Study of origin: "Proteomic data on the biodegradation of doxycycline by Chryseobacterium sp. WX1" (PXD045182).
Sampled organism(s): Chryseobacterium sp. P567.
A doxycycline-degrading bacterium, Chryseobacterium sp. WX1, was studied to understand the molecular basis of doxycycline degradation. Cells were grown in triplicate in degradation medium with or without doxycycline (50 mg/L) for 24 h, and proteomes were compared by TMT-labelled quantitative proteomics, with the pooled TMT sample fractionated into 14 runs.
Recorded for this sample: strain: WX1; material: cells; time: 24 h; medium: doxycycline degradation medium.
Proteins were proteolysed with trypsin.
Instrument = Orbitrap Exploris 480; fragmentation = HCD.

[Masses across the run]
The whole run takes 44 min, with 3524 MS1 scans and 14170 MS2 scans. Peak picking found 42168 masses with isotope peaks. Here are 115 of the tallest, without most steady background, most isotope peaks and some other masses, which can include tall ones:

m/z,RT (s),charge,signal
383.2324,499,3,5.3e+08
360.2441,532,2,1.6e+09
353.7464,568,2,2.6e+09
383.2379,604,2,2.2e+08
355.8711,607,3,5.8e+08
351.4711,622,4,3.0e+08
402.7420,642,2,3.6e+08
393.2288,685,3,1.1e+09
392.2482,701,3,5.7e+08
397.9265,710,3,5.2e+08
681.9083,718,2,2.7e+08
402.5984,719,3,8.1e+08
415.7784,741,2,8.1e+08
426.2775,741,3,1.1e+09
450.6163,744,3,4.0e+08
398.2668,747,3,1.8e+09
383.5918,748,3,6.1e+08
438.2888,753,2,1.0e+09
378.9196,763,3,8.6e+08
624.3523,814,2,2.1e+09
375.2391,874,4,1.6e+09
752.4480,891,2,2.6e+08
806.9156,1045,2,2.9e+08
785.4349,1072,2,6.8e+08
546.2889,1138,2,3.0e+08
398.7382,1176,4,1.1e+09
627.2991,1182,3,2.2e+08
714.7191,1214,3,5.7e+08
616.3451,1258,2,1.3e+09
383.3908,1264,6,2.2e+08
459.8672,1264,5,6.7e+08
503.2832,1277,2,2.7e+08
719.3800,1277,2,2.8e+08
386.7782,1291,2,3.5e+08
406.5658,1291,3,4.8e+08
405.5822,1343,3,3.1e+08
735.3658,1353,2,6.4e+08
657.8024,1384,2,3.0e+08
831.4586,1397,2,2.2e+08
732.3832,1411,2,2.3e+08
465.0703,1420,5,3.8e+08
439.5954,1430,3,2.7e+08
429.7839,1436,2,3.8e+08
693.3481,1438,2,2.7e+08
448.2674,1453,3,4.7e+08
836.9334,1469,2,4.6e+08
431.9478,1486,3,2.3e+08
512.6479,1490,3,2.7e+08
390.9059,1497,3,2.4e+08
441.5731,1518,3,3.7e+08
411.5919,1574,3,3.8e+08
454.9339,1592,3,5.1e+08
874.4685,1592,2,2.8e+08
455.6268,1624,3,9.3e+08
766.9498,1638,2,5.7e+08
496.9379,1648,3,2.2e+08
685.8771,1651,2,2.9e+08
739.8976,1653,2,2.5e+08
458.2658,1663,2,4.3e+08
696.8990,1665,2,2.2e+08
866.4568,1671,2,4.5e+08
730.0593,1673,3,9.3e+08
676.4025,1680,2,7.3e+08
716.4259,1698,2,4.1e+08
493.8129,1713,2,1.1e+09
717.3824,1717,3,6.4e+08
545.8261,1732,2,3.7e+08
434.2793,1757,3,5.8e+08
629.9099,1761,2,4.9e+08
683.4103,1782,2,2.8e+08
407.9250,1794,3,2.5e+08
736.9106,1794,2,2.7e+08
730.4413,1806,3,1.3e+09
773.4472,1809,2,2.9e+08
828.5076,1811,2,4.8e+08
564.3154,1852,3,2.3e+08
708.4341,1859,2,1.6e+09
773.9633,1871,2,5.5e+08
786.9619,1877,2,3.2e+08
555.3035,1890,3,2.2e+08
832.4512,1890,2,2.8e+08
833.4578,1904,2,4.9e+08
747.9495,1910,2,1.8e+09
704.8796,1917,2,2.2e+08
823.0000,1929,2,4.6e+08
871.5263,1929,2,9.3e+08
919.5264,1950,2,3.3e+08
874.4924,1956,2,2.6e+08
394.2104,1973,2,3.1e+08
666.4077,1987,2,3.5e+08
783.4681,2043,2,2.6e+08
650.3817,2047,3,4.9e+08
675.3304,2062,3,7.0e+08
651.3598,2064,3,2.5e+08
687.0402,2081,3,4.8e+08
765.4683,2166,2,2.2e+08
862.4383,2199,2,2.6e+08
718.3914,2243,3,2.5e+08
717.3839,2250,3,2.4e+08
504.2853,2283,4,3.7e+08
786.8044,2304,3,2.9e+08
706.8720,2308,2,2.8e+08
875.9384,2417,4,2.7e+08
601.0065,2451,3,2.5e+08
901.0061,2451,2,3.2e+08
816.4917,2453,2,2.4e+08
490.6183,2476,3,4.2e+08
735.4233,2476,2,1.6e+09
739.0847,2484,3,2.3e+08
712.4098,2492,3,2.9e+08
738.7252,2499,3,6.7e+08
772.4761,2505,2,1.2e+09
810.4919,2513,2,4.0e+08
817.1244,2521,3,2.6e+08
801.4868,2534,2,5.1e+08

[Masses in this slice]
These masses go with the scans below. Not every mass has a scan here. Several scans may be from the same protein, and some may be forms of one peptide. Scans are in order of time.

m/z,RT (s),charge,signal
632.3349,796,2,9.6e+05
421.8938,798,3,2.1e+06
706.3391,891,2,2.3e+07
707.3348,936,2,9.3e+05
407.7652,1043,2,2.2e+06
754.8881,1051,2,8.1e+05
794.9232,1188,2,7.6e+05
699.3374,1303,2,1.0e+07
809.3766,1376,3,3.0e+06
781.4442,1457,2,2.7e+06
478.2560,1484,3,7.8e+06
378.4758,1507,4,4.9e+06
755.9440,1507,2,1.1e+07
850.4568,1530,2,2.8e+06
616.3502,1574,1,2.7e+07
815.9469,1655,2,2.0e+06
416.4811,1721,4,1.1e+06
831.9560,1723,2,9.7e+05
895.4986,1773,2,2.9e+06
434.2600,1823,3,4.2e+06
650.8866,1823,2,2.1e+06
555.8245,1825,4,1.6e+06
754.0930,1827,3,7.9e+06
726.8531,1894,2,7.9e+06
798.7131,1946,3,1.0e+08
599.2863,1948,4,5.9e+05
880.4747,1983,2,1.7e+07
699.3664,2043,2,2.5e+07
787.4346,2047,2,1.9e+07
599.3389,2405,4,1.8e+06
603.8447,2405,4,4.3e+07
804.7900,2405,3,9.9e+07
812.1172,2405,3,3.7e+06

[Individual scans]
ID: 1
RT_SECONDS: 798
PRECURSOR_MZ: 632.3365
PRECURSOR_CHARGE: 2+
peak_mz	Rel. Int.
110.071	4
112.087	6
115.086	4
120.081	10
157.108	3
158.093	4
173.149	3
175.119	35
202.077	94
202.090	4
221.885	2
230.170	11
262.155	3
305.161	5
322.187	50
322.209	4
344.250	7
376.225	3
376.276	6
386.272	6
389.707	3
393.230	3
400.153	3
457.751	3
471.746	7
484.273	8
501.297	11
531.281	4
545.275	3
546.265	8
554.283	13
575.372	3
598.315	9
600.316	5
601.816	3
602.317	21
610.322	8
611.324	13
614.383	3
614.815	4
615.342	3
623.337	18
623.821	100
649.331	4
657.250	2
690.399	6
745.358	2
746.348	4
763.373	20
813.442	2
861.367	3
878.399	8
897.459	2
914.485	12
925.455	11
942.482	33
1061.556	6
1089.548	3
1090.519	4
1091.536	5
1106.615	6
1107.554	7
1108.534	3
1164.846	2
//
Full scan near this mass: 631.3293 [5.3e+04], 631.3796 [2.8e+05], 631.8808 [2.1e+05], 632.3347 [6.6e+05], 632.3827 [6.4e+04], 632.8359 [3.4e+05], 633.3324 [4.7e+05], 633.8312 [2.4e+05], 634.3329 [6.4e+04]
Sequence: (+229.16)-RDNPTEFR
ID confidence: highly likely
Peak assignments:
- 623.821: precursor-17^2
- 322.187: y2
- 175.119: y1
- 942.482: b6
- 763.373: y6
- 914.485: a6
- 501.297: b2
- 925.455: b6-17
- 230.170: whole tag
- 120.081: imm(F)
- 598.315: b3-17
- 878.399: y7
- 484.273: b2-17
- 471.746: b6^2
- 112.087: imm(R-17)
- 386.272: b1
- 1061.556: a7
- 305.161: y2-17
- 158.093: y1-17
- 746.348: y6-17
- 649.331: y5
- 545.275: b7^2
- 1089.548: b7
- 157.108: y1-18
- 615.342: b3
- 861.367: y7-17
- 813.442: b5
- 745.358: y6-18

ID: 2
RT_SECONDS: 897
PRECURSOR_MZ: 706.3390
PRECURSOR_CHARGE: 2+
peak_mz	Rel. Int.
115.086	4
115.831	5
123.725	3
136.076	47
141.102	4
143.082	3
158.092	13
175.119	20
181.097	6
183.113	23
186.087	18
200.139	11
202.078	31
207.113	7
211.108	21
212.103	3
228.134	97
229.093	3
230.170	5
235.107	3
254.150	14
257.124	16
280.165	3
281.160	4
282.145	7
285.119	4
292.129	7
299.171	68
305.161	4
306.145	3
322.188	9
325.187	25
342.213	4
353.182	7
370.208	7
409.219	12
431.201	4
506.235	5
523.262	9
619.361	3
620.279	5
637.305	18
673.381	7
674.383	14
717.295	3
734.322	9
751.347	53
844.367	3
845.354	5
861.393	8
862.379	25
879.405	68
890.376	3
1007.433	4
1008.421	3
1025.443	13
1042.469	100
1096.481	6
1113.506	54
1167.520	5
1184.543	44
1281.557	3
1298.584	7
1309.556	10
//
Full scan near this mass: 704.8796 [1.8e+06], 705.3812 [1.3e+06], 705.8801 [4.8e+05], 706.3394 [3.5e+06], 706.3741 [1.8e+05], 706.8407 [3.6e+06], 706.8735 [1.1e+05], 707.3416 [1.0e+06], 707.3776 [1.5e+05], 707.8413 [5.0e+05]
Sequence: LNAAYQNNNSFR
ID confidence: almost certain
Peak assignments:
- 1042.469: y8
- 228.134: b2
- 299.171: b3
- 879.405: y7
- 1113.506: y9
- 751.347: y6
- 136.076: imm(Y)
- 1184.543: y10
- 862.379: y7-17
- 211.108: b2-17
- 175.119: y1
- 637.305: y5
- 186.087: NA internal
- 257.124: NAA internal
- 158.092: y1-17
- 1025.443: y8-17
- 409.219: y3
- 200.139: a2
- 734.322: y6-17
- 523.262: y4
- 322.188: y2
- 861.393: y7-18
- 207.113: AY-28 internal
- 370.208: b4
- 292.129: YQ internal
- 282.145: b3-17
- 353.182: b4-17
- 1298.584: y11
- 1096.481: y9-17
- 620.279: y5-17
- 1167.520: y10-17
- 506.235: y4-17
- 431.201: y7-18^2
- 281.160: b3-18
- 342.213: a4
- 305.161: y2-17
- 115.086: AA-28 internal
- 235.107: AY internal
- 306.145: AAY internal
- 229.093: NN internal
- 143.082: AA internal
- 1281.557: y11-17

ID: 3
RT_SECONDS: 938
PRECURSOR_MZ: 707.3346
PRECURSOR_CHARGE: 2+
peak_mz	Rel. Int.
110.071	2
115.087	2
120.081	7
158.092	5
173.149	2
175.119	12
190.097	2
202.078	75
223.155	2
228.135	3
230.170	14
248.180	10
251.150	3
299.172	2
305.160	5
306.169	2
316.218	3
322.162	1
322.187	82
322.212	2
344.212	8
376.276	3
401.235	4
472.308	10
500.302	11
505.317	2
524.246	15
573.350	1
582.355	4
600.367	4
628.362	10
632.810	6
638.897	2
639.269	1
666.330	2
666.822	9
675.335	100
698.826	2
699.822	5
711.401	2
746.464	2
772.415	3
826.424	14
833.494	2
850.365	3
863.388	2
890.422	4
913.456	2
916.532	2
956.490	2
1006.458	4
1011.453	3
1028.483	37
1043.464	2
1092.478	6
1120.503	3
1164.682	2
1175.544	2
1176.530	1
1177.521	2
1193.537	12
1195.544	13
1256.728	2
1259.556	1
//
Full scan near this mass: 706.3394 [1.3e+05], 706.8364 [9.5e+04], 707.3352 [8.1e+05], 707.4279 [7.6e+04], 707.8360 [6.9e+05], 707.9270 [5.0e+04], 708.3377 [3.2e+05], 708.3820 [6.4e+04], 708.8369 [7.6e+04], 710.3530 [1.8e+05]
Sequence: (+229.16)-NGVQM(+15.99)DSDFR
ID confidence: almost certain
Peak assignments:
- 675.335: precursor-64^2
- 322.187: y2
- 1028.483: b8-64
- 524.246: y4
- 826.424: b6-64
- 230.170: whole tag
- 175.119: y1
- 500.302: b3
- 628.362: b4
- 472.308: a3
- 344.212: b1
- 120.081: imm(F)
- 1092.478: b8
- 305.160: y2-17
- 158.092: y1-17
- 401.235: b2
- 1006.458: y9-64
- 890.422: b6
- 600.367: a4
- 316.218: a1
- 850.365: y7-64
- 711.401: b5-64
- 913.456: b7-64
- 698.826: precursor-17^2
- 1175.544: b9-64
- 639.269: y5

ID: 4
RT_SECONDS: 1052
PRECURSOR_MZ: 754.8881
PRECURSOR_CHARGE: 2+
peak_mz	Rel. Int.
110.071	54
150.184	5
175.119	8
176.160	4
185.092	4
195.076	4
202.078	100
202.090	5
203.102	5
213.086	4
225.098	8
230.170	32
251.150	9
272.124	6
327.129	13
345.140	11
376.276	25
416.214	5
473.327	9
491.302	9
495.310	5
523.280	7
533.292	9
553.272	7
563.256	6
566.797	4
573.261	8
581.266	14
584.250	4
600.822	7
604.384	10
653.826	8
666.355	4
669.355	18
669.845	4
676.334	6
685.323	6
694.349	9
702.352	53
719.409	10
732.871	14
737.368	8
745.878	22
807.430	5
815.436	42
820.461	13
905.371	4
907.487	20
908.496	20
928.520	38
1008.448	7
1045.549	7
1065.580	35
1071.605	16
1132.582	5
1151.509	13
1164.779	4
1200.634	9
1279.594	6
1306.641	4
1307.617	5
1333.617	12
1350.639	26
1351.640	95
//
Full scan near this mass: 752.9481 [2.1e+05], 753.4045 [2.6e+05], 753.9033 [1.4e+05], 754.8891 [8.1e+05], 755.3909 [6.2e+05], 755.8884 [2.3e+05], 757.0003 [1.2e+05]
Sequence: ETNVHLLPNTSGAR
ID confidence: more likely than not
Peak assignments:
- 110.071: imm(H)
- 702.352: y7
- 815.436: y8
- 928.520: y9
- 1065.580: y10
- 581.266: b5
- 327.129: b3-18
- 345.140: b3
- 533.292: y10^2
- 694.349: b6
- 175.119: y1
- 553.272: a5
- 676.334: b6-18
- 685.323: y7-17
- 563.256: b5-18
- 203.102: a2
- 807.430: b7
- 666.355: a6
- 213.086: b2-18

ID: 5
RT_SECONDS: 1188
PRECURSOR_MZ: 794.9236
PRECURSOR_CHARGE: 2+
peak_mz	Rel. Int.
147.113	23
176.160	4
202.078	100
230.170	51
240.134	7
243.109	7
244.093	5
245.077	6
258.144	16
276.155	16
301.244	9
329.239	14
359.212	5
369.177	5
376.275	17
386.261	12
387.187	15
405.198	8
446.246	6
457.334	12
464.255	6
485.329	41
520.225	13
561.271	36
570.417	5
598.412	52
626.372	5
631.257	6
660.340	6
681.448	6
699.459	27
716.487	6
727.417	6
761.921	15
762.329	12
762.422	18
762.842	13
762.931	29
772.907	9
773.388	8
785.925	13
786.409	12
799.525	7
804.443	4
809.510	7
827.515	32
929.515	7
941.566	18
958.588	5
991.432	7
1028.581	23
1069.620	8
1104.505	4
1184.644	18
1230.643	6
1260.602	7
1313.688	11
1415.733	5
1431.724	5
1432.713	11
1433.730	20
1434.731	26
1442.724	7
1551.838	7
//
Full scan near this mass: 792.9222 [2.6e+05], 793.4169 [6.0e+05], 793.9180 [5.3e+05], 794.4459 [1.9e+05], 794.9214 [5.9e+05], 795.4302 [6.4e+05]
Sequence: (+229.16)-ESN(+0.98)VTTTSYK(+229.16)
ID confidence: almost certain
Peak assignments:
- 230.170: whole tag
- 561.271: b3
- 1028.581: y7
- 376.275: y1
- 785.925: precursor-18^2
- 786.409: precursor-17^2
- 929.515: y6
- 1230.643: y9
- 446.246: b2
- 660.340: b4
- 727.417: y4
- 626.372: y3
- 359.212: b1

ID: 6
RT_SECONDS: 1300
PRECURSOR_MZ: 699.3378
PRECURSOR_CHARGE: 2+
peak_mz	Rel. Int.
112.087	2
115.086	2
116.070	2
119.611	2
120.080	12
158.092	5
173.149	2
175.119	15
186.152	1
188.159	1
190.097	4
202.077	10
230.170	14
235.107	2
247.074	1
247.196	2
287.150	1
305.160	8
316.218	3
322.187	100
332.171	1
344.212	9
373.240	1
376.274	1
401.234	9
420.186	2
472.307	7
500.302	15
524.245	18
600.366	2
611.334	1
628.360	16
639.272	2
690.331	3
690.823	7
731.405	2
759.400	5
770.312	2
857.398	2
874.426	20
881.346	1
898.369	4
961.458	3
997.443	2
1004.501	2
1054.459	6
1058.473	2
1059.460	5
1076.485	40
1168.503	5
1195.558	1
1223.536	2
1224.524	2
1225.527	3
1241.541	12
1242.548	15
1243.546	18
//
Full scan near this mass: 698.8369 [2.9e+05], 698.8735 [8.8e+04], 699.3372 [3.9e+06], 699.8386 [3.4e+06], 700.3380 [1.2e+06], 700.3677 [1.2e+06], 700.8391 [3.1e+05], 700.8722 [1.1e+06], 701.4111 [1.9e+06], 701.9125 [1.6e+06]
Against scan 3, the neutral mass is about 15.99 Da lighter. The peaks in common include scan 3's b1, b2, b3, b4, y1, y2, y4 and y5. Moved by the same mass: scan 3's b6 to 874.426, b8 to 1076.485.
Sequence: (+229.16)-NGVQMDSDFR
ID confidence: almost certain
Peak assignments:
- 322.187: y2
- 1076.485: b8
- 874.426: b6
- 524.245: y4
- 628.360: b4
- 175.119: y1
- 500.302: b3
- 230.170: whole tag
- 120.080: imm(F)
- 344.212: b1
- 401.234: b2
- 305.160: y2-17
- 472.307: a3
- 690.823: precursor-17^2
- 1054.459: y9
- 759.400: b5
- 158.092: y1-17
- 1059.460: b8-17
- 898.369: y7
- 316.218: a1
- 690.331: precursor-18^2
- 961.458: b7
- 112.087: imm(R-17)
- 857.398: b6-17
- 1058.473: b8-18
- 600.366: a4
- 997.443: y8
- 639.272: y5
- 770.312: y6
- 420.186: y3-17
- 731.405: a5
- 373.240: a2
- 611.334: b4-17
- 247.074: MD internal
- 881.346: y7-17

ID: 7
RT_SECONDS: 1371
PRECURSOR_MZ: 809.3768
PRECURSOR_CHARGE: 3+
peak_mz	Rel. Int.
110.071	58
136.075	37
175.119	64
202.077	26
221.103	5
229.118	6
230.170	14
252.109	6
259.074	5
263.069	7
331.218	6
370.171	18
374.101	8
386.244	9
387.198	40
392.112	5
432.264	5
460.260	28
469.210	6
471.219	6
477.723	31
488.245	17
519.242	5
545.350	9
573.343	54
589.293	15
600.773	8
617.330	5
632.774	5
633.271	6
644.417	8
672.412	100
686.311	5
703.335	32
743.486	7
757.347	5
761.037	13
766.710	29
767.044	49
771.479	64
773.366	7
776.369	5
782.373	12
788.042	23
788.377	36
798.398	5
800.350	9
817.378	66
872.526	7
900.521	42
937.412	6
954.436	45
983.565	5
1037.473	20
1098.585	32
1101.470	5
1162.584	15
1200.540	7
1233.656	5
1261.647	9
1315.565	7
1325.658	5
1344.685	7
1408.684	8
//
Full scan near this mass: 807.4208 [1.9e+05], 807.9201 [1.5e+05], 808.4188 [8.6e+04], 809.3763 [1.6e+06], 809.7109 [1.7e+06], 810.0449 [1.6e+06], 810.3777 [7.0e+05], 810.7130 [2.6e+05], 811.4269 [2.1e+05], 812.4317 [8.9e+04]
Sequence: (+229.16)-TEIVVEM(+15.99)DYM(+15.99)HNNTTPDR
ID confidence: almost certain
Peak assignments:
- 672.412: b4
- 817.378: y7
- 771.479: b5
- 175.119: y1
- 110.071: imm(H)
- 573.343: b3
- 954.436: y8
- 900.521: b6
- 387.198: y3
- 136.075: imm(Y)
- 788.377: precursor-64^3 isotope
- 703.335: y6
- 1098.585: b8-64
- 477.723: y8^2
- 460.260: b2
- 788.042: precursor-64^3
- 1037.473: y9-64
- 370.171: y3-17
- 488.245: y4
- 589.293: y5
- 1162.584: b8
- 230.170: whole tag
- 800.350: y7-17
- 545.350: a3
- 1261.647: b9-64
- 1408.684: b10-64
- 644.417: a4
- 600.773: y10-64^2
- 374.101: EM(+15.99)D-18 internal
- 872.526: a6
- 263.069: M(+15.99)D internal
- 743.486: a5
- 1315.565: y11-64
- 1200.540: y10-64
- 469.210: y8-17^2
- 471.219: y4-17
- 252.109: HN internal
- 331.218: b1
- 937.412: y8-17
- 229.118: VE internal
- 633.271: y10^2 isotope
- 686.311: y6-17
- 392.112: EM(+15.99)D internal
- 983.565: b7-64
- 1325.658: b9
- 1101.470: y9
- 432.264: a2
- 632.774: y10^2

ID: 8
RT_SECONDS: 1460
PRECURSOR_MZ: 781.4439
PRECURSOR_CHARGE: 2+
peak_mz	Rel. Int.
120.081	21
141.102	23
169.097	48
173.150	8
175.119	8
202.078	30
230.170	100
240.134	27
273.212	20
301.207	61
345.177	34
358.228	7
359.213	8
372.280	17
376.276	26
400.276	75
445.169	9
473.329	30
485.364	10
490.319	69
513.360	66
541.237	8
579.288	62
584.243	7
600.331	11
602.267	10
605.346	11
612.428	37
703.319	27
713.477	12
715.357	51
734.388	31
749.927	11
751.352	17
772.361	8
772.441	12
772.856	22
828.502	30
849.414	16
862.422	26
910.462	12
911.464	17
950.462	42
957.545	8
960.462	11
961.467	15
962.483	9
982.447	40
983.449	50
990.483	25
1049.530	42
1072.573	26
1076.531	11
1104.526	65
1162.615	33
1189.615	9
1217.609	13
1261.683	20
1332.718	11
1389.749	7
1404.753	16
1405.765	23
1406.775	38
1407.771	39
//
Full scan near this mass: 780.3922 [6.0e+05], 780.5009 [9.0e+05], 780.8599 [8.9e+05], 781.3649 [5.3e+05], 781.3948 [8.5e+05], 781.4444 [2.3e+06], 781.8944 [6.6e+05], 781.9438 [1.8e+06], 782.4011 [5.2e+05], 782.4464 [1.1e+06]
Sequence: (+229.16)-AVIVTDEN(+0.98)NK(+229.16)
ID confidence: almost certain
Peak assignments:
- 230.170: whole tag
- 400.276: b2
- 490.319: y2
- 513.360: b3
- 301.207: b1
- 1049.530: y7
- 950.462: y6
- 612.428: b4
- 1162.615: y8
- 734.388: y4
- 828.502: b6
- 376.276: y1
- 1072.573: b8
- 273.212: a1
- 1261.683: y9
- 372.280: a2
- 849.414: y5
- 713.477: b5
- 772.441: precursor-18^2
- 605.346: y3
- 485.364: a3
- 957.545: b7

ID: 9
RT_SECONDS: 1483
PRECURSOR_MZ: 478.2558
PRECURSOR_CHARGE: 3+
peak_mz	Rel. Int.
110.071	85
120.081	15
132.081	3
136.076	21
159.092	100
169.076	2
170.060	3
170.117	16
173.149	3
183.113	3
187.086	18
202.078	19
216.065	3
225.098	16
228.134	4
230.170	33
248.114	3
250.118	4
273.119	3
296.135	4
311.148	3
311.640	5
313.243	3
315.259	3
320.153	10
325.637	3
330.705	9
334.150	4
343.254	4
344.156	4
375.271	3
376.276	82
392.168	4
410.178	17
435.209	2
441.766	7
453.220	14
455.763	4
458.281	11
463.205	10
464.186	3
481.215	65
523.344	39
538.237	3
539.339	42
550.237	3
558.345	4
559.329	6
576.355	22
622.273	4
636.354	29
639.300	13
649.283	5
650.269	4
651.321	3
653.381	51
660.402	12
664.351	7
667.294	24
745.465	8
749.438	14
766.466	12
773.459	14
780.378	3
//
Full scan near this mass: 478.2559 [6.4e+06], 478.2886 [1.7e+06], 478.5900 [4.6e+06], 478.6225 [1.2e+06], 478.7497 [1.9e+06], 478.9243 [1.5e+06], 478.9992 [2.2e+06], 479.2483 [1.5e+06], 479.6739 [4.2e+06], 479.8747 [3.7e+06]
Sequence: HSANAWLNYK(+229.16)
ID confidence: almost certain
Peak assignments:
- 159.092: imm(W)
- 110.071: imm(H)
- 376.276: y1
- 481.215: b5
- 653.381: y3
- 539.339: y2
- 230.170: whole tag
- 636.354: y3-17
- 667.294: b6
- 136.076: imm(Y)
- 410.178: b4
- 225.098: b2
- 749.438: y4-17
- 453.220: a5
- 639.300: a6
- 766.466: y4
- 463.205: b5-18
- 649.283: b6-18
- 296.135: b3
- 344.156: SANA internal
- 650.269: b6-17
- 392.168: b4-18
- 228.134: LN internal
- 334.150: b6^2
- 464.186: b5-17
- 325.637: b6-17^2
- 273.119: SAN internal
- 780.378: b7

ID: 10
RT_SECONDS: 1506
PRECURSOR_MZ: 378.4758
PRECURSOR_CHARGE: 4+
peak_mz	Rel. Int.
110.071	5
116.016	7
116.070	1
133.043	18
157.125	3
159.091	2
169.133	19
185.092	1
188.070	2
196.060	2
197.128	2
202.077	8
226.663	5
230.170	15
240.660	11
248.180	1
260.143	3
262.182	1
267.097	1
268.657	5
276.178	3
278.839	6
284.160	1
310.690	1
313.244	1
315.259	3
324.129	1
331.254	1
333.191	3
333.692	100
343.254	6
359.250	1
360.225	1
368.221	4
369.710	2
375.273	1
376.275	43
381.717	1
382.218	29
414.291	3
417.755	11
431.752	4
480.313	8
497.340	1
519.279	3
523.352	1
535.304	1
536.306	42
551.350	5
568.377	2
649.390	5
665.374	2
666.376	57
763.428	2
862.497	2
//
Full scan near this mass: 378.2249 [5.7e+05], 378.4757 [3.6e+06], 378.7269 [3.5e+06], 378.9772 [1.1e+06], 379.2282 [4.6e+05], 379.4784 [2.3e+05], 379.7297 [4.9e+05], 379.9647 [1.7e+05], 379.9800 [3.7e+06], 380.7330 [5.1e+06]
Sequence: (+229.16)-IHADPVLC(+57.02)K(+229.16)
ID confidence: almost certain
Peak assignments:
- 333.692: b4^2
- 666.376: b4
- 376.275: y1
- 536.306: y2
- 382.218: b5^2
- 169.133: PV-28 internal
- 133.043: imm(C(cam))
- 230.170: whole tag
- 240.660: b2^2
- 480.313: b2
- 343.254: b1
- 649.390: y3
- 551.350: b3
- 110.071: imm(H)
- 268.657: y2^2
- 431.752: b6^2
- 276.178: b3^2
- 519.279: y2-17
- 315.259: a1
- 260.143: y2-17^2
- 763.428: b5
- 197.128: PV internal
- 862.497: b6
- 359.250: y1-17
- 324.129: HAD internal
- 523.352: a3

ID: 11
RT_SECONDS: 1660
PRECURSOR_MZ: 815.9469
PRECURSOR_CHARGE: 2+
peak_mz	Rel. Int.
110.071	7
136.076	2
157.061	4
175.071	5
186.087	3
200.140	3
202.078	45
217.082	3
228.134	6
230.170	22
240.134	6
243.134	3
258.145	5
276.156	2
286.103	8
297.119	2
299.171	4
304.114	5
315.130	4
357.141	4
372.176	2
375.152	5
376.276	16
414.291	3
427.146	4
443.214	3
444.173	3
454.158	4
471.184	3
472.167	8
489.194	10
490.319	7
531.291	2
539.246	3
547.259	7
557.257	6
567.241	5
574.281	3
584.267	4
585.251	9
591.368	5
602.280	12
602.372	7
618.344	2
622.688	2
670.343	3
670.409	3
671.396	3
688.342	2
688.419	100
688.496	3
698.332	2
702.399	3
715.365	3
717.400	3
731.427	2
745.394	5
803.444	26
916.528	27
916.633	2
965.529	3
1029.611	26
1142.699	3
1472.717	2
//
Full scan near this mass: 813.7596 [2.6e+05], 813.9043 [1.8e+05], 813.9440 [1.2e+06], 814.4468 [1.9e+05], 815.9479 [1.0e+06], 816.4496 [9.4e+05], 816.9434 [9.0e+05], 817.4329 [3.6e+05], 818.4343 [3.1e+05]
Sequence: SSEANIIIDPTNK(+229.16)
ID confidence: almost certain
Peak assignments:
- 688.419: y4
- 916.528: y6
- 803.444: y5
- 1029.611: y7
- 230.170: whole tag
- 376.276: y1
- 602.280: b6
- 489.194: b5
- 585.251: b6-17
- 286.103: b3-18
- 472.167: b5-17
- 490.319: y2
- 228.134: NI internal
- 375.152: b4
- 591.368: y3
- 175.071: b2
- 304.114: b3
- 299.171: ANI internal
- 157.061: b2-18
- 315.130: EAN internal
- 584.267: b6-18
- 357.141: b4-18
- 186.087: AN internal
- 200.140: NI-28 internal
- 715.365: b7
- 471.184: b5-18
- 217.082: SE internal
- 670.409: y4-18
- 1142.699: y8
- 671.396: y4-17
- 574.281: a6
- 297.119: EAN-18 internal
- 698.332: b7-17

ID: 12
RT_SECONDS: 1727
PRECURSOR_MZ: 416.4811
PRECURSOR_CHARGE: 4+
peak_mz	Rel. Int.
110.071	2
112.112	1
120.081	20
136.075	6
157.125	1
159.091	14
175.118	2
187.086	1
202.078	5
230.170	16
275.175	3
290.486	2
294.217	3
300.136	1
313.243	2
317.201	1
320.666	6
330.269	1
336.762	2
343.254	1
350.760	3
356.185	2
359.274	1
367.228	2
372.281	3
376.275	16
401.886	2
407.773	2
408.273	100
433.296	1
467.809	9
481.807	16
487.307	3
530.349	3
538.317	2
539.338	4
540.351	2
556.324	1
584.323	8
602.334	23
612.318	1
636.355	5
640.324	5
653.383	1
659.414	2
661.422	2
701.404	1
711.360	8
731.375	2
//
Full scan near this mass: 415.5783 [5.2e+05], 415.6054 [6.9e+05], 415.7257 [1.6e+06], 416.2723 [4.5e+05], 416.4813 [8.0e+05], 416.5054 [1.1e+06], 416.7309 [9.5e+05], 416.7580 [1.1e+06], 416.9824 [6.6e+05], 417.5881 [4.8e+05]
Compared with scan 9, the neutral mass is about 230.15 Da heavier. The peaks in common include scan 9's y1, y2 and y3. Moved by the same mass: that scan's b4 to 640.324, b5 to 711.360.
Sequence: (+229.16)-HSAN(+0.98)AWLNYK(+229.16)
ID confidence: highly likely
Peak assignments:
- 376.275: y1
- 230.170: whole tag
- 159.091: imm(W)
- 711.360: b5
- 136.075: imm(Y)
- 320.666: b4^2
- 640.324: b4
- 636.355: y3-17
- 539.338: y2
- 356.185: b5^2
- 110.071: imm(H)
- 367.228: b1
- 653.383: y3

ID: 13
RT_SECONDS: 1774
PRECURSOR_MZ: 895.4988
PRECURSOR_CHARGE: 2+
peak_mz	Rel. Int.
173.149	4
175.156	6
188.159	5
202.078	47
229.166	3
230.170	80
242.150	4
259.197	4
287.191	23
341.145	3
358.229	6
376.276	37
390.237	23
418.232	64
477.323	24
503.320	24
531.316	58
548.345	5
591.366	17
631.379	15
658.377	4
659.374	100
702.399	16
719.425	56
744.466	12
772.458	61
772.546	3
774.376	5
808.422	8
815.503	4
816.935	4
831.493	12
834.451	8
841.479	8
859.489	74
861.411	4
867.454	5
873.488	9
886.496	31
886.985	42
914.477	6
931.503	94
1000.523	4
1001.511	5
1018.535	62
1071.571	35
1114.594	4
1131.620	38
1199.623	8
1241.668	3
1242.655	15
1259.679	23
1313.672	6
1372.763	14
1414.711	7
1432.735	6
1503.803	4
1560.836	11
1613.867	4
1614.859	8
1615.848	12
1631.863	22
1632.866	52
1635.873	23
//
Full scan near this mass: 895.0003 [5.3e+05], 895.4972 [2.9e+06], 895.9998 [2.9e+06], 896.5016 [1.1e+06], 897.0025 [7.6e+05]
Sequence: (+229.16)-GMIQLSPDQNTK(+229.16)
ID confidence: almost certain
Peak assignments:
- 659.374: b4
- 931.503: y6
- 230.170: whole tag
- 859.489: b6
- 418.232: b2
- 1018.535: y7
- 772.458: b5
- 531.316: b3
- 719.425: y4
- 886.985: precursor-17^2
- 1131.620: y8
- 376.276: y1
- 1071.571: b8
- 886.496: precursor-18^2
- 477.323: y2
- 503.320: a3
- 390.237: a2
- 1259.679: y9
- 287.191: b1
- 591.366: y3
- 702.399: y4-17
- 631.379: a4
- 1242.655: y9-17
- 1372.763: y10
- 744.466: a5
- 831.493: a6
- 841.479: b6-18
- 834.451: y5
- 1199.623: b9
- 1414.711: b11
- 1313.672: b10
- 914.477: y6-17
- 1001.511: y7-17
- 242.150: IQ internal
- 259.197: a1
- 1503.803: y11
- 1000.523: y7-18
- 1114.594: y8-17
- 1241.668: y9-18
- 341.145: PDQ internal

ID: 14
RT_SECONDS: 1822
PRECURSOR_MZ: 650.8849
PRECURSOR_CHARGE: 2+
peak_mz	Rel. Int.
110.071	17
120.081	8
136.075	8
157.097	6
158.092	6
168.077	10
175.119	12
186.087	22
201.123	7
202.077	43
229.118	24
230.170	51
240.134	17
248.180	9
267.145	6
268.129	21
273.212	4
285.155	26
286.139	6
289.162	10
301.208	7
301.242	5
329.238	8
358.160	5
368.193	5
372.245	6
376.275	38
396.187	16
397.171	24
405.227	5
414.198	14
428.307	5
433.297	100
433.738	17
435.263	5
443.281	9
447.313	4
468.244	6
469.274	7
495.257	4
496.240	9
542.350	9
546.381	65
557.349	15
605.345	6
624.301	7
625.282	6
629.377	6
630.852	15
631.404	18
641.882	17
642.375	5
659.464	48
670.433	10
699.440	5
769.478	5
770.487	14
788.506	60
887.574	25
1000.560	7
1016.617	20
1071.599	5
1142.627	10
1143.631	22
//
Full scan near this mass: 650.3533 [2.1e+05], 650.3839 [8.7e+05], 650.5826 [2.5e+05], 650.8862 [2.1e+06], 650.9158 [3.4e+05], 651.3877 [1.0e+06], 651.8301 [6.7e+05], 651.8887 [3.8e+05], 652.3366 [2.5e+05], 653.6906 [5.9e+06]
Sequence: QGVEVELIGK(+229.16)
ID confidence: almost certain
Peak assignments:
- 433.297: y2
- 546.381: y3
- 788.506: y5
- 230.170: whole tag
- 659.464: y4
- 376.275: y1
- 285.155: b3
- 887.574: y6
- 229.118: VE internal
- 397.171: b4-17
- 186.087: b2
- 268.129: b3-17
- 1016.617: y7
- 641.882: precursor-18^2
- 396.187: b4-18
- 414.198: b4
- 168.077: b2-18
- 496.240: b5-17
- 624.301: b6-18
- 201.123: VE-28 internal
- 286.139: GVE internal
- 267.145: b3-18
- 157.097: GV internal
- 625.282: b6-17
- 158.092: a2
- 642.375: precursor-17^2
- 358.160: EVE internal
- 495.257: b5-18

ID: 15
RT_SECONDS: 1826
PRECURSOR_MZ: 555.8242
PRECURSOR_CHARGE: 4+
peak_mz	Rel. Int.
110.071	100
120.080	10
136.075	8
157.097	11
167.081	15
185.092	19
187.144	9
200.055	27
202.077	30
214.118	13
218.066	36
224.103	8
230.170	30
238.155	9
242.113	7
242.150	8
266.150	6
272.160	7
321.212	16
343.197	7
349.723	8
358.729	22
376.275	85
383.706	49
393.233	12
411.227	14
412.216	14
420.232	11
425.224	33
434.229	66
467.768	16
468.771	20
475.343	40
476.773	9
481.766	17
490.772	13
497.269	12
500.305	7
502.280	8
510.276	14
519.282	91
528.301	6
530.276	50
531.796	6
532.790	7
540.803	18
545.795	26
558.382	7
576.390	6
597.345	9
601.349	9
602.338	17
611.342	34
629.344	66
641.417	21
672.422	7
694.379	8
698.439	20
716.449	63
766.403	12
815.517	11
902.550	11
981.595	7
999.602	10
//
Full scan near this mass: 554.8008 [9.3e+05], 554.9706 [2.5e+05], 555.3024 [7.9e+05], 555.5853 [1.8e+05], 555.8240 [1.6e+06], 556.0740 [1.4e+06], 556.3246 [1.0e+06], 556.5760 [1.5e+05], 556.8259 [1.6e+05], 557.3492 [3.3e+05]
Sequence: (+229.16)-GNEVHTIGALPSVGT(-18.01)TVK(+229.16)
ID confidence: more likely than not
Close rivals: (+229.16)-GNEVHTIGALPSVGTT(-18.01)VK(+229.16) - less likely
These differ only in where the modification sits.
Peak assignments (top candidate):
- 110.071: imm(H)
- 519.282: b8^2
- 376.275: y1
- 434.229: b6^2
- 629.344: b4
- 716.449: y5
- 530.276: b3
- 383.706: b5^2
- 475.343: y2
- 611.342: b10^2
- 425.224: b6-18^2
- 230.170: whole tag
- 545.795: b9-18^2
- 358.729: y5^2
- 641.417: y4-18
- 698.439: y5-18
- 185.092: PS internal
- 481.766: b7-18^2
- 602.338: b10-18^2
- 321.212: y4-18^2
- 167.081: PS-18 internal
- 510.276: b8-18^2
- 490.772: b7^2
- 766.403: b5
- 815.517: y6
- 157.097: VG internal
- 902.550: y7
- 999.602: y8
- 601.349: a4
- 694.379: b12-18^2
- 224.103: GT(-18.01)T-18 internal
- 242.150: IGA internal
- 349.723: y5-18^2
- 502.280: a3
- 343.197: TIGA internal
- 272.160: TIG internal
- 500.305: y8^2
- 558.382: y3-18
- 981.595: y8-18
- 242.113: GT(-18.01)T internal
- 576.390: y3

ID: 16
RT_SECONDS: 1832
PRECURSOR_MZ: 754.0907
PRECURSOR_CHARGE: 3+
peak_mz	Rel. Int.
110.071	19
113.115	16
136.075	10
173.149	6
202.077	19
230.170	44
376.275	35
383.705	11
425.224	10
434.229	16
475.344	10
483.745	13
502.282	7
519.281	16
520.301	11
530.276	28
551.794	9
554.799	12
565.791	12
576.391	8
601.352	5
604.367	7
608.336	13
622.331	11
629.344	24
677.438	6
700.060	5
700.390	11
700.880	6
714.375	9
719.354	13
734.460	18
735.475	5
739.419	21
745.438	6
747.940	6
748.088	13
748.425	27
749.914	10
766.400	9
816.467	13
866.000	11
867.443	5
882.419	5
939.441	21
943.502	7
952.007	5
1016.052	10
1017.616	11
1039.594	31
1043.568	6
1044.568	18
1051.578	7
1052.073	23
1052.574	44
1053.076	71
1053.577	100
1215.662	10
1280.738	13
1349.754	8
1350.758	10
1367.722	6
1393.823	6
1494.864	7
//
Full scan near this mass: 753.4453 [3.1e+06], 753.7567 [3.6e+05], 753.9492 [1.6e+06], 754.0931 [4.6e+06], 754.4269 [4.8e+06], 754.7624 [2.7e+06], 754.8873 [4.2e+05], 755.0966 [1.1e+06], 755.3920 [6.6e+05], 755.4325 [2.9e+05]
Sequence: none found

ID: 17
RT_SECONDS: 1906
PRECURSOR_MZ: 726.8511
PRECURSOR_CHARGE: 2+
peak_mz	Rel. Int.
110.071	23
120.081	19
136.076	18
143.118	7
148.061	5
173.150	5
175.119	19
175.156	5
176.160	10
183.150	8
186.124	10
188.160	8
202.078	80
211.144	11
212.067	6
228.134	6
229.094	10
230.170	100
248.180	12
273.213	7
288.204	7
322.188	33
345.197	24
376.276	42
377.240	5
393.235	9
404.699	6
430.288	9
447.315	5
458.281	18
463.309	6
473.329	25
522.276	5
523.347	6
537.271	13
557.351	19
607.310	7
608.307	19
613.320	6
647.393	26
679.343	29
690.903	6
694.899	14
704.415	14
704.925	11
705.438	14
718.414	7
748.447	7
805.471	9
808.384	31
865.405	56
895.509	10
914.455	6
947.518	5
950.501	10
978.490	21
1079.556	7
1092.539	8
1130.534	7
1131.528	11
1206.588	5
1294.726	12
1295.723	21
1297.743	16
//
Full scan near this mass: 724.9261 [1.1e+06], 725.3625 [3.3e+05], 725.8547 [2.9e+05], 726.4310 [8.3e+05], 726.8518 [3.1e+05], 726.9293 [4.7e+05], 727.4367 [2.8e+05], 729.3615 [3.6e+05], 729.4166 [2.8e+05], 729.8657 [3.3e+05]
Sequence: (+229.16)-FC(+57.02)AAEGLNNVE
ID confidence: almost certain
Peak assignments:
- 230.170: whole tag
- 865.405: b6
- 808.384: b5
- 679.343: b4
- 978.490: b7
- 608.307: b3
- 120.081: imm(F)
- 537.271: b2
- 950.501: a7
- 1092.539: b8
- 1206.588: b9
- 377.240: b1
- 148.061: y1

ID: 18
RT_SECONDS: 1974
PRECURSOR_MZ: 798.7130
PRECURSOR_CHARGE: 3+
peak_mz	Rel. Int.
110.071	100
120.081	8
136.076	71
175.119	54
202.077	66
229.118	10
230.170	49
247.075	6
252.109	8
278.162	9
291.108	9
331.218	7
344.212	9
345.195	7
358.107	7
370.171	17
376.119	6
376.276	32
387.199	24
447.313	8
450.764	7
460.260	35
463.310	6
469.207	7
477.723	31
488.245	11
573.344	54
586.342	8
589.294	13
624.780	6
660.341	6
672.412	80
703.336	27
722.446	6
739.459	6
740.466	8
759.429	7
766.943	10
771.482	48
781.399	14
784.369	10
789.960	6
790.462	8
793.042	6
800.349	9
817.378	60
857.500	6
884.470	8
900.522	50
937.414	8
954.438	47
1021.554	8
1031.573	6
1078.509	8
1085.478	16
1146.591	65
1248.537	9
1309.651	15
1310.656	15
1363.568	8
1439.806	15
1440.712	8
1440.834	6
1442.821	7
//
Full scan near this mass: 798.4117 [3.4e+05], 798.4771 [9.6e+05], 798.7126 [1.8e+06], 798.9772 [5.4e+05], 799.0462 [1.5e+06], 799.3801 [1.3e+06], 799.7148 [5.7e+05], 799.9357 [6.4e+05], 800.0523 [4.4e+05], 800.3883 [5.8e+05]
Relative to scan 7, this peptide measures about 31.99 Da lighter. Recurring here: that scan's y1, y3, y4, y5, y6, y7, y8 and y8^2.
Sequence: (+229.16)-TEIVVEMDYMHNNTTPDR
ID confidence: almost certain
Peak assignments:
- 110.071: imm(H)
- 672.412: b4
- 136.076: imm(Y)
- 1146.591: b8
- 817.378: y7
- 573.344: b3
- 175.119: y1
- 900.522: b6
- 230.170: whole tag
- 771.482: b5
- 954.438: y8
- 460.260: b2
- 477.723: y8^2
- 703.336: y6
- 387.199: y3
- 370.171: y3-17
- 1085.478: y9
- 1310.656: b9 isotope
- 1309.651: b9
- 589.294: y5
- 488.245: y4
- 229.118: VE internal
- 1248.537: y10
- 800.349: y7-17
- 252.109: HN internal
- 1363.568: y11
- 937.414: y8-17
- 469.207: y8-17^2
- 358.107: EMD-18 internal
- 331.218: b1
- 793.042: precursor-17^3
- 247.075: MD internal
- 1031.573: b7
- 376.119: EMD internal
- 624.780: y10^2

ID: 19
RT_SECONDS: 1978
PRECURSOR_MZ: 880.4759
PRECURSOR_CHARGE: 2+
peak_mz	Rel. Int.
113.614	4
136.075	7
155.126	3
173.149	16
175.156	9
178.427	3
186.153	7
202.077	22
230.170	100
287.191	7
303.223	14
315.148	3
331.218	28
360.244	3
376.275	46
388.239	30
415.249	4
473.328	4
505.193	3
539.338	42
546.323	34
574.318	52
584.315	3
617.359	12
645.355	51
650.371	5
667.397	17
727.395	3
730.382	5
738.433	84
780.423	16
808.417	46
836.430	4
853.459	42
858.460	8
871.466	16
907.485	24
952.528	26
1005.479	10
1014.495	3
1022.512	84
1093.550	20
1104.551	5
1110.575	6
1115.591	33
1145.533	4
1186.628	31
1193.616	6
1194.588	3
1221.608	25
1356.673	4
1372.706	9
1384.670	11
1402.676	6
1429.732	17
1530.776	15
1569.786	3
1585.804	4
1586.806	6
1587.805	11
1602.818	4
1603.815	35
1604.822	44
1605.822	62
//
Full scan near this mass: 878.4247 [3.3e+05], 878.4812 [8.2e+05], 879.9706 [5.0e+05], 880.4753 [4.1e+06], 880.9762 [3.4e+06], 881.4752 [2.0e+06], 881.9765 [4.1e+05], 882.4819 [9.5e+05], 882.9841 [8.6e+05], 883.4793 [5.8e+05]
Sequence: (+229.16)-TGWAYVDAQYK(+229.16)
ID confidence: almost certain
Peak assignments:
- 230.170: whole tag
- 738.433: y4
- 1022.512: b7
- 574.318: b3
- 645.355: b4
- 808.417: b5
- 376.275: y1
- 853.459: y5
- 539.338: y2
- 546.323: a3
- 1115.591: y7
- 1186.628: y8
- 388.239: b2
- 331.218: b1
- 952.528: y6
- 1221.608: b9
- 907.485: b6
- 1093.550: b8
- 1429.732: y10
- 667.397: y3
- 871.466: precursor-18^2
- 780.423: a5
- 303.223: a1
- 617.359: a4
- 1384.670: b10
- 1372.706: y9
- 136.075: imm(Y)
- 1193.616: a9
- 650.371: y3-17
- 1356.673: a10
- 836.430: y5-17
- 360.244: a2

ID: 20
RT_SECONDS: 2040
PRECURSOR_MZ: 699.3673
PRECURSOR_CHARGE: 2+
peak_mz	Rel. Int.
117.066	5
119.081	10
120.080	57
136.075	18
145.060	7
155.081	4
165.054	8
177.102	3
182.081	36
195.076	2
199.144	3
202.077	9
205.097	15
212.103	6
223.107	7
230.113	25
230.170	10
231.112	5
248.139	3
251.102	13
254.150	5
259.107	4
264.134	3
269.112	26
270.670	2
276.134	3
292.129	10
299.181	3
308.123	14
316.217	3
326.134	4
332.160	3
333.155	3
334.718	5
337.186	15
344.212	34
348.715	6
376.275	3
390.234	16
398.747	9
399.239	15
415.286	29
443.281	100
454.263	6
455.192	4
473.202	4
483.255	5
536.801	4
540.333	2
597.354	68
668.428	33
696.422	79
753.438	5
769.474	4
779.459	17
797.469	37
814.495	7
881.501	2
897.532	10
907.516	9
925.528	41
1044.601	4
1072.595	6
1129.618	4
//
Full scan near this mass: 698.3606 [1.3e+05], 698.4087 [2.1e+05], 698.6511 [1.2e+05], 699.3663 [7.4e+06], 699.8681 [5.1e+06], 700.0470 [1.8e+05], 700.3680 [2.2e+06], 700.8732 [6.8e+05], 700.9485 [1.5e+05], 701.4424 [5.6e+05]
Sequence: (+229.16)-NVPGVTQFGSY
ID confidence: almost certain
Peak assignments:
- 443.281: b2
- 696.422: b5
- 597.354: b4
- 120.080: imm(F)
- 925.528: b7
- 797.469: b6
- 182.081: y1
- 344.212: b1
- 668.428: a5
- 415.286: a2
- 269.112: y2
- 230.113: TQ internal
- 136.075: imm(Y)
- 779.459: b6-18
- 205.097: FG internal
- 308.123: y3-18
- 251.102: y2-18
- 230.170: whole tag
- 292.129: FGS internal
- 897.532: a7
- 907.516: b7-18
- 145.060: GS internal
- 212.103: TQ-18 internal
- 1072.595: b8
- 117.066: GS-28 internal
- 483.255: PGVTQ internal
- 254.150: VPG internal
- 455.192: y4-18
- 326.134: y3
- 155.081: PG internal
- 1129.618: b9
- 473.202: y4
- 1044.601: a8
- 769.474: a6
- 248.139: QF-28 internal
- 276.134: QF internal
- 177.102: FG-28 internal
- 333.155: QFG internal
- 316.217: a1
- 540.333: b3

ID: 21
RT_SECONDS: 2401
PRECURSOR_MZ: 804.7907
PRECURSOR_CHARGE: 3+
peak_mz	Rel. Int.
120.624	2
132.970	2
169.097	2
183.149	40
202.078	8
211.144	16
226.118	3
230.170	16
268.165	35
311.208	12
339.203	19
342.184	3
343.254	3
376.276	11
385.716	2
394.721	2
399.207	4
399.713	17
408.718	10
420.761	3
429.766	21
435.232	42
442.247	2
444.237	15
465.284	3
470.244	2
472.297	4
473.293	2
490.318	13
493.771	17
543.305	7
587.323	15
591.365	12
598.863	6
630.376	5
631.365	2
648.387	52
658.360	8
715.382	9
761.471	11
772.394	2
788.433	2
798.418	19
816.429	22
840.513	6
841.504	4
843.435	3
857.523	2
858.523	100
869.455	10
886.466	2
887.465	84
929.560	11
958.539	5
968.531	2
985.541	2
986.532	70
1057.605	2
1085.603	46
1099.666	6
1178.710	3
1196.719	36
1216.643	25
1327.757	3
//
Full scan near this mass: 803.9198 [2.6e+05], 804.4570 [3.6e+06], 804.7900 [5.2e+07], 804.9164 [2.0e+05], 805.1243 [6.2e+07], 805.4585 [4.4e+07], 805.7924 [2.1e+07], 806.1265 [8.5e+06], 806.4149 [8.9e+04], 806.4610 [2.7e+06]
Sequence: (+229.16)-LEDAGTAVVMPLGAPIGTNK(+229.16)
ID confidence: almost certain
Peak assignments:
- 858.523: y6
- 887.465: b7
- 986.532: b8
- 648.387: y4
- 1085.603: b9
- 183.149: PL-28 internal
- 1196.719: y10
- 268.165: PLG internal
- 1216.643: b10
- 816.429: b6
- 429.766: y6^2
- 339.203: PLGA internal
- 798.418: b6-18
- 230.170: whole tag
- 211.144: PL internal
- 587.323: b3
- 490.318: y2
- 591.365: y3
- 761.471: y5
- 929.560: y7
- 376.276: y1
- 869.455: b7-18
- 715.382: b5
- 658.360: b4
- 840.513: y6-18
- 1099.666: y9
- 598.863: y10^2
- 630.376: y4-18
- 958.539: a8
- 841.504: y6-17
- 472.297: b2
- 399.207: MPLG internal
- 1327.757: y11
- 420.761: y6-18^2
- 342.184: MPL internal
- 226.118: GAP internal
- 465.284: y7^2
- 343.254: b1
- 1178.710: y10-18
- 1057.605: a9
- 788.433: a6
- 631.365: y4-17
- 473.293: y2-17
- 968.531: b8-18
- 169.097: AP internal

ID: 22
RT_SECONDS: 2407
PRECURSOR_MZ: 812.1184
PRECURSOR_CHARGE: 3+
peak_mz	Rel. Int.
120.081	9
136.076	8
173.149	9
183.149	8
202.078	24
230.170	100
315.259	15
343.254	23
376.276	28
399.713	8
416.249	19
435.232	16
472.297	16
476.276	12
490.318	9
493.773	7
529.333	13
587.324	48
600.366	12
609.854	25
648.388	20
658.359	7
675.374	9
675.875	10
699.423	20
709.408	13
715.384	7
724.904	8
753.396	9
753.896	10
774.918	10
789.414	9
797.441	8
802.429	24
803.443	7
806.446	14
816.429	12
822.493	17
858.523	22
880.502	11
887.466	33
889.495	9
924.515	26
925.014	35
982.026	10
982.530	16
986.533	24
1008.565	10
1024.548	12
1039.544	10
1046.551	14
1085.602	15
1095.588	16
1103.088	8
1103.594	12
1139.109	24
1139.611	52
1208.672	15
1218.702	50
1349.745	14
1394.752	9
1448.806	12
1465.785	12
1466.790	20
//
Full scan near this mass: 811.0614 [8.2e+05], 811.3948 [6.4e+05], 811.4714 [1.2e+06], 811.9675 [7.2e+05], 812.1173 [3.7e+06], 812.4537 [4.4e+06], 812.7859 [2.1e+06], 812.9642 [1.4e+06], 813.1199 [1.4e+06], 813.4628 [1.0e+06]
Sequence: none found

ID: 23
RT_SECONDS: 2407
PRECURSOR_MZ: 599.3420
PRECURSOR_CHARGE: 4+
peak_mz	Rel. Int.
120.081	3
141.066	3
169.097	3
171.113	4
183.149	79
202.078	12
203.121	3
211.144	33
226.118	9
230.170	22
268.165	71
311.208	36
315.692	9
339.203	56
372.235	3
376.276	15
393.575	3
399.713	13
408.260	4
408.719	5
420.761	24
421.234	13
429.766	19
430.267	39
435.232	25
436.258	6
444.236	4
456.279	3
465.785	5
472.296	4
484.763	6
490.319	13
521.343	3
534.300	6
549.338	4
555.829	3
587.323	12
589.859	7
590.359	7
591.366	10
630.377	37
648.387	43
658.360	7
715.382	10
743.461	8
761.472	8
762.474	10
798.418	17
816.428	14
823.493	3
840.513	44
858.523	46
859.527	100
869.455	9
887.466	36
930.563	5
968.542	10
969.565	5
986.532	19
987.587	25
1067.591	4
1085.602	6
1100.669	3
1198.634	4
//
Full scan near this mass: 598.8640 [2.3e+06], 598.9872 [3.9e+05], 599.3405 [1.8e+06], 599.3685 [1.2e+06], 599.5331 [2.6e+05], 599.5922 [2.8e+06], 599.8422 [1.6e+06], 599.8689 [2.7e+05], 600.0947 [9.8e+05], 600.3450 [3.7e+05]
Sequence: no reliable match

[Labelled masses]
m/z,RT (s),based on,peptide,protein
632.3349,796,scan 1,(+229.16)-RDNPTEFR,TonB-dependent siderophore receptor (A0A411DNI3)
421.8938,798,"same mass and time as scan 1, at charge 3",(+229.16)-RDNPTEFR,TonB-dependent siderophore receptor (A0A411DNI3)
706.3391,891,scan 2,LNAAYQNNNSFR,TonB-dependent siderophore receptor (A0A411DNI3)
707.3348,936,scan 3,(+229.16)-NGVQM(+15.99)DSDFR,TonB-dependent siderophore receptor (A0A411DNI3)
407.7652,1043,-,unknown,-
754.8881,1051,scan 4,ETNVHLLPNTSGAR (uncertain),"thiG, if the peptide is right"
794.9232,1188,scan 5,(+229.16)-ESN(+0.98)VTTTSYK(+229.16),TonB-dependent siderophore receptor (A0A411DNI3)
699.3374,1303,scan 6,(+229.16)-NGVQMDSDFR,TonB-dependent siderophore receptor (A0A411DNI3)
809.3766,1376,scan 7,(+229.16)-TEIVVEM(+15.99)DYM(+15.99)HNNTTPDR,TonB-dependent siderophore receptor (A0A411DNI3)
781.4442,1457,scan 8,(+229.16)-AVIVTDEN(+0.98)NK(+229.16),tpx
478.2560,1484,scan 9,HSANAWLNYK(+229.16),TonB-dependent siderophore receptor (A0A411DNI3)
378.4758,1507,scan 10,(+229.16)-IHADPVLC(+57.02)K(+229.16),thiG
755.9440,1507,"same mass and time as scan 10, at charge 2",(+229.16)-IHADPVLC(+57.02)K(+229.16),thiG
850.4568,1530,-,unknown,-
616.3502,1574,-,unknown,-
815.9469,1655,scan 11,SSEANIIIDPTNK(+229.16),Glycoside hydrolase family 92 protein (A0A411DRH7)
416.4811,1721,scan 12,(+229.16)-HSAN(+0.98)AWLNYK(+229.16),TonB-dependent siderophore receptor (A0A411DNI3)
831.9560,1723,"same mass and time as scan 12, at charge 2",(+229.16)-HSAN(+0.98)AWLNYK(+229.16),TonB-dependent siderophore receptor (A0A411DNI3)
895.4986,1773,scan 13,(+229.16)-GMIQLSPDQNTK(+229.16),Glycoside hydrolase family 92 protein (A0A411DRH7)
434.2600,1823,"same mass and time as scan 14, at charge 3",QGVEVELIGK(+229.16),TonB-dependent siderophore receptor (A0A411DNI3)
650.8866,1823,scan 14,QGVEVELIGK(+229.16),TonB-dependent siderophore receptor (A0A411DNI3)
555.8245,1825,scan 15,(+229.16)-GNEVHTIGALPSVGT(-18.01)TVK(+229.16) (site uncertain),tpx
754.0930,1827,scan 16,unknown,-
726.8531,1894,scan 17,(+229.16)-FC(+57.02)AAEGLNNVE,tpx
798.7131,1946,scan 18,(+229.16)-TEIVVEMDYMHNNTTPDR,TonB-dependent siderophore receptor (A0A411DNI3)
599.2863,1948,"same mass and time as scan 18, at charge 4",(+229.16)-TEIVVEMDYMHNNTTPDR,TonB-dependent siderophore receptor (A0A411DNI3)
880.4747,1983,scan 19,(+229.16)-TGWAYVDAQYK(+229.16),TonB-dependent siderophore receptor (A0A411DNI3)
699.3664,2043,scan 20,(+229.16)-NVPGVTQFGSY,TonB-dependent siderophore receptor (A0A411DNI3)
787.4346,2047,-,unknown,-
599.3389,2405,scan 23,unknown,-
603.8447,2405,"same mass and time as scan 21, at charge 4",(+229.16)-LEDAGTAVVMPLGAPIGTNK(+229.16),thiG
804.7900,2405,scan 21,(+229.16)-LEDAGTAVVMPLGAPIGTNK(+229.16),thiG
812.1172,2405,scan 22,unknown,-

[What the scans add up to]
- Scans 1, 2, 3, 5, 6, 7, 9, 12, 14, 18, 19 and 20: 9 peptides of TonB-dependent siderophore receptor (EU348_12360, A0A411DNI3, Chryseobacterium indologenes). These scans cover residues 87-97, 117-126, 209-220, 242-259, 332-339, 381-390, 561-570, 579-589 and 606-615 of its 723 residues.
- Scans 8, 15 and 17: 3 peptides of Thiol peroxidase (tpx, A0A411DM60, Chryseobacterium indologenes). These scans cover residues 9-26, 94-104 and 133-142 of its 166 residues.
- Scans 10 and 21: 2 peptides of Thiazole synthase (thiG, A0AAD1DVE6, Chryseobacterium indologenes). These scans cover residues 134-142 and 144-163 of its 259 residues. Scan 4 may belong here too.
- Scans 11 and 13: 2 peptides of Glycoside hydrolase family 92 protein (EU348_17825, A0A411DRH7, Chryseobacterium indologenes). These scans cover residues 51-62 and 166-178 of its 743 residues.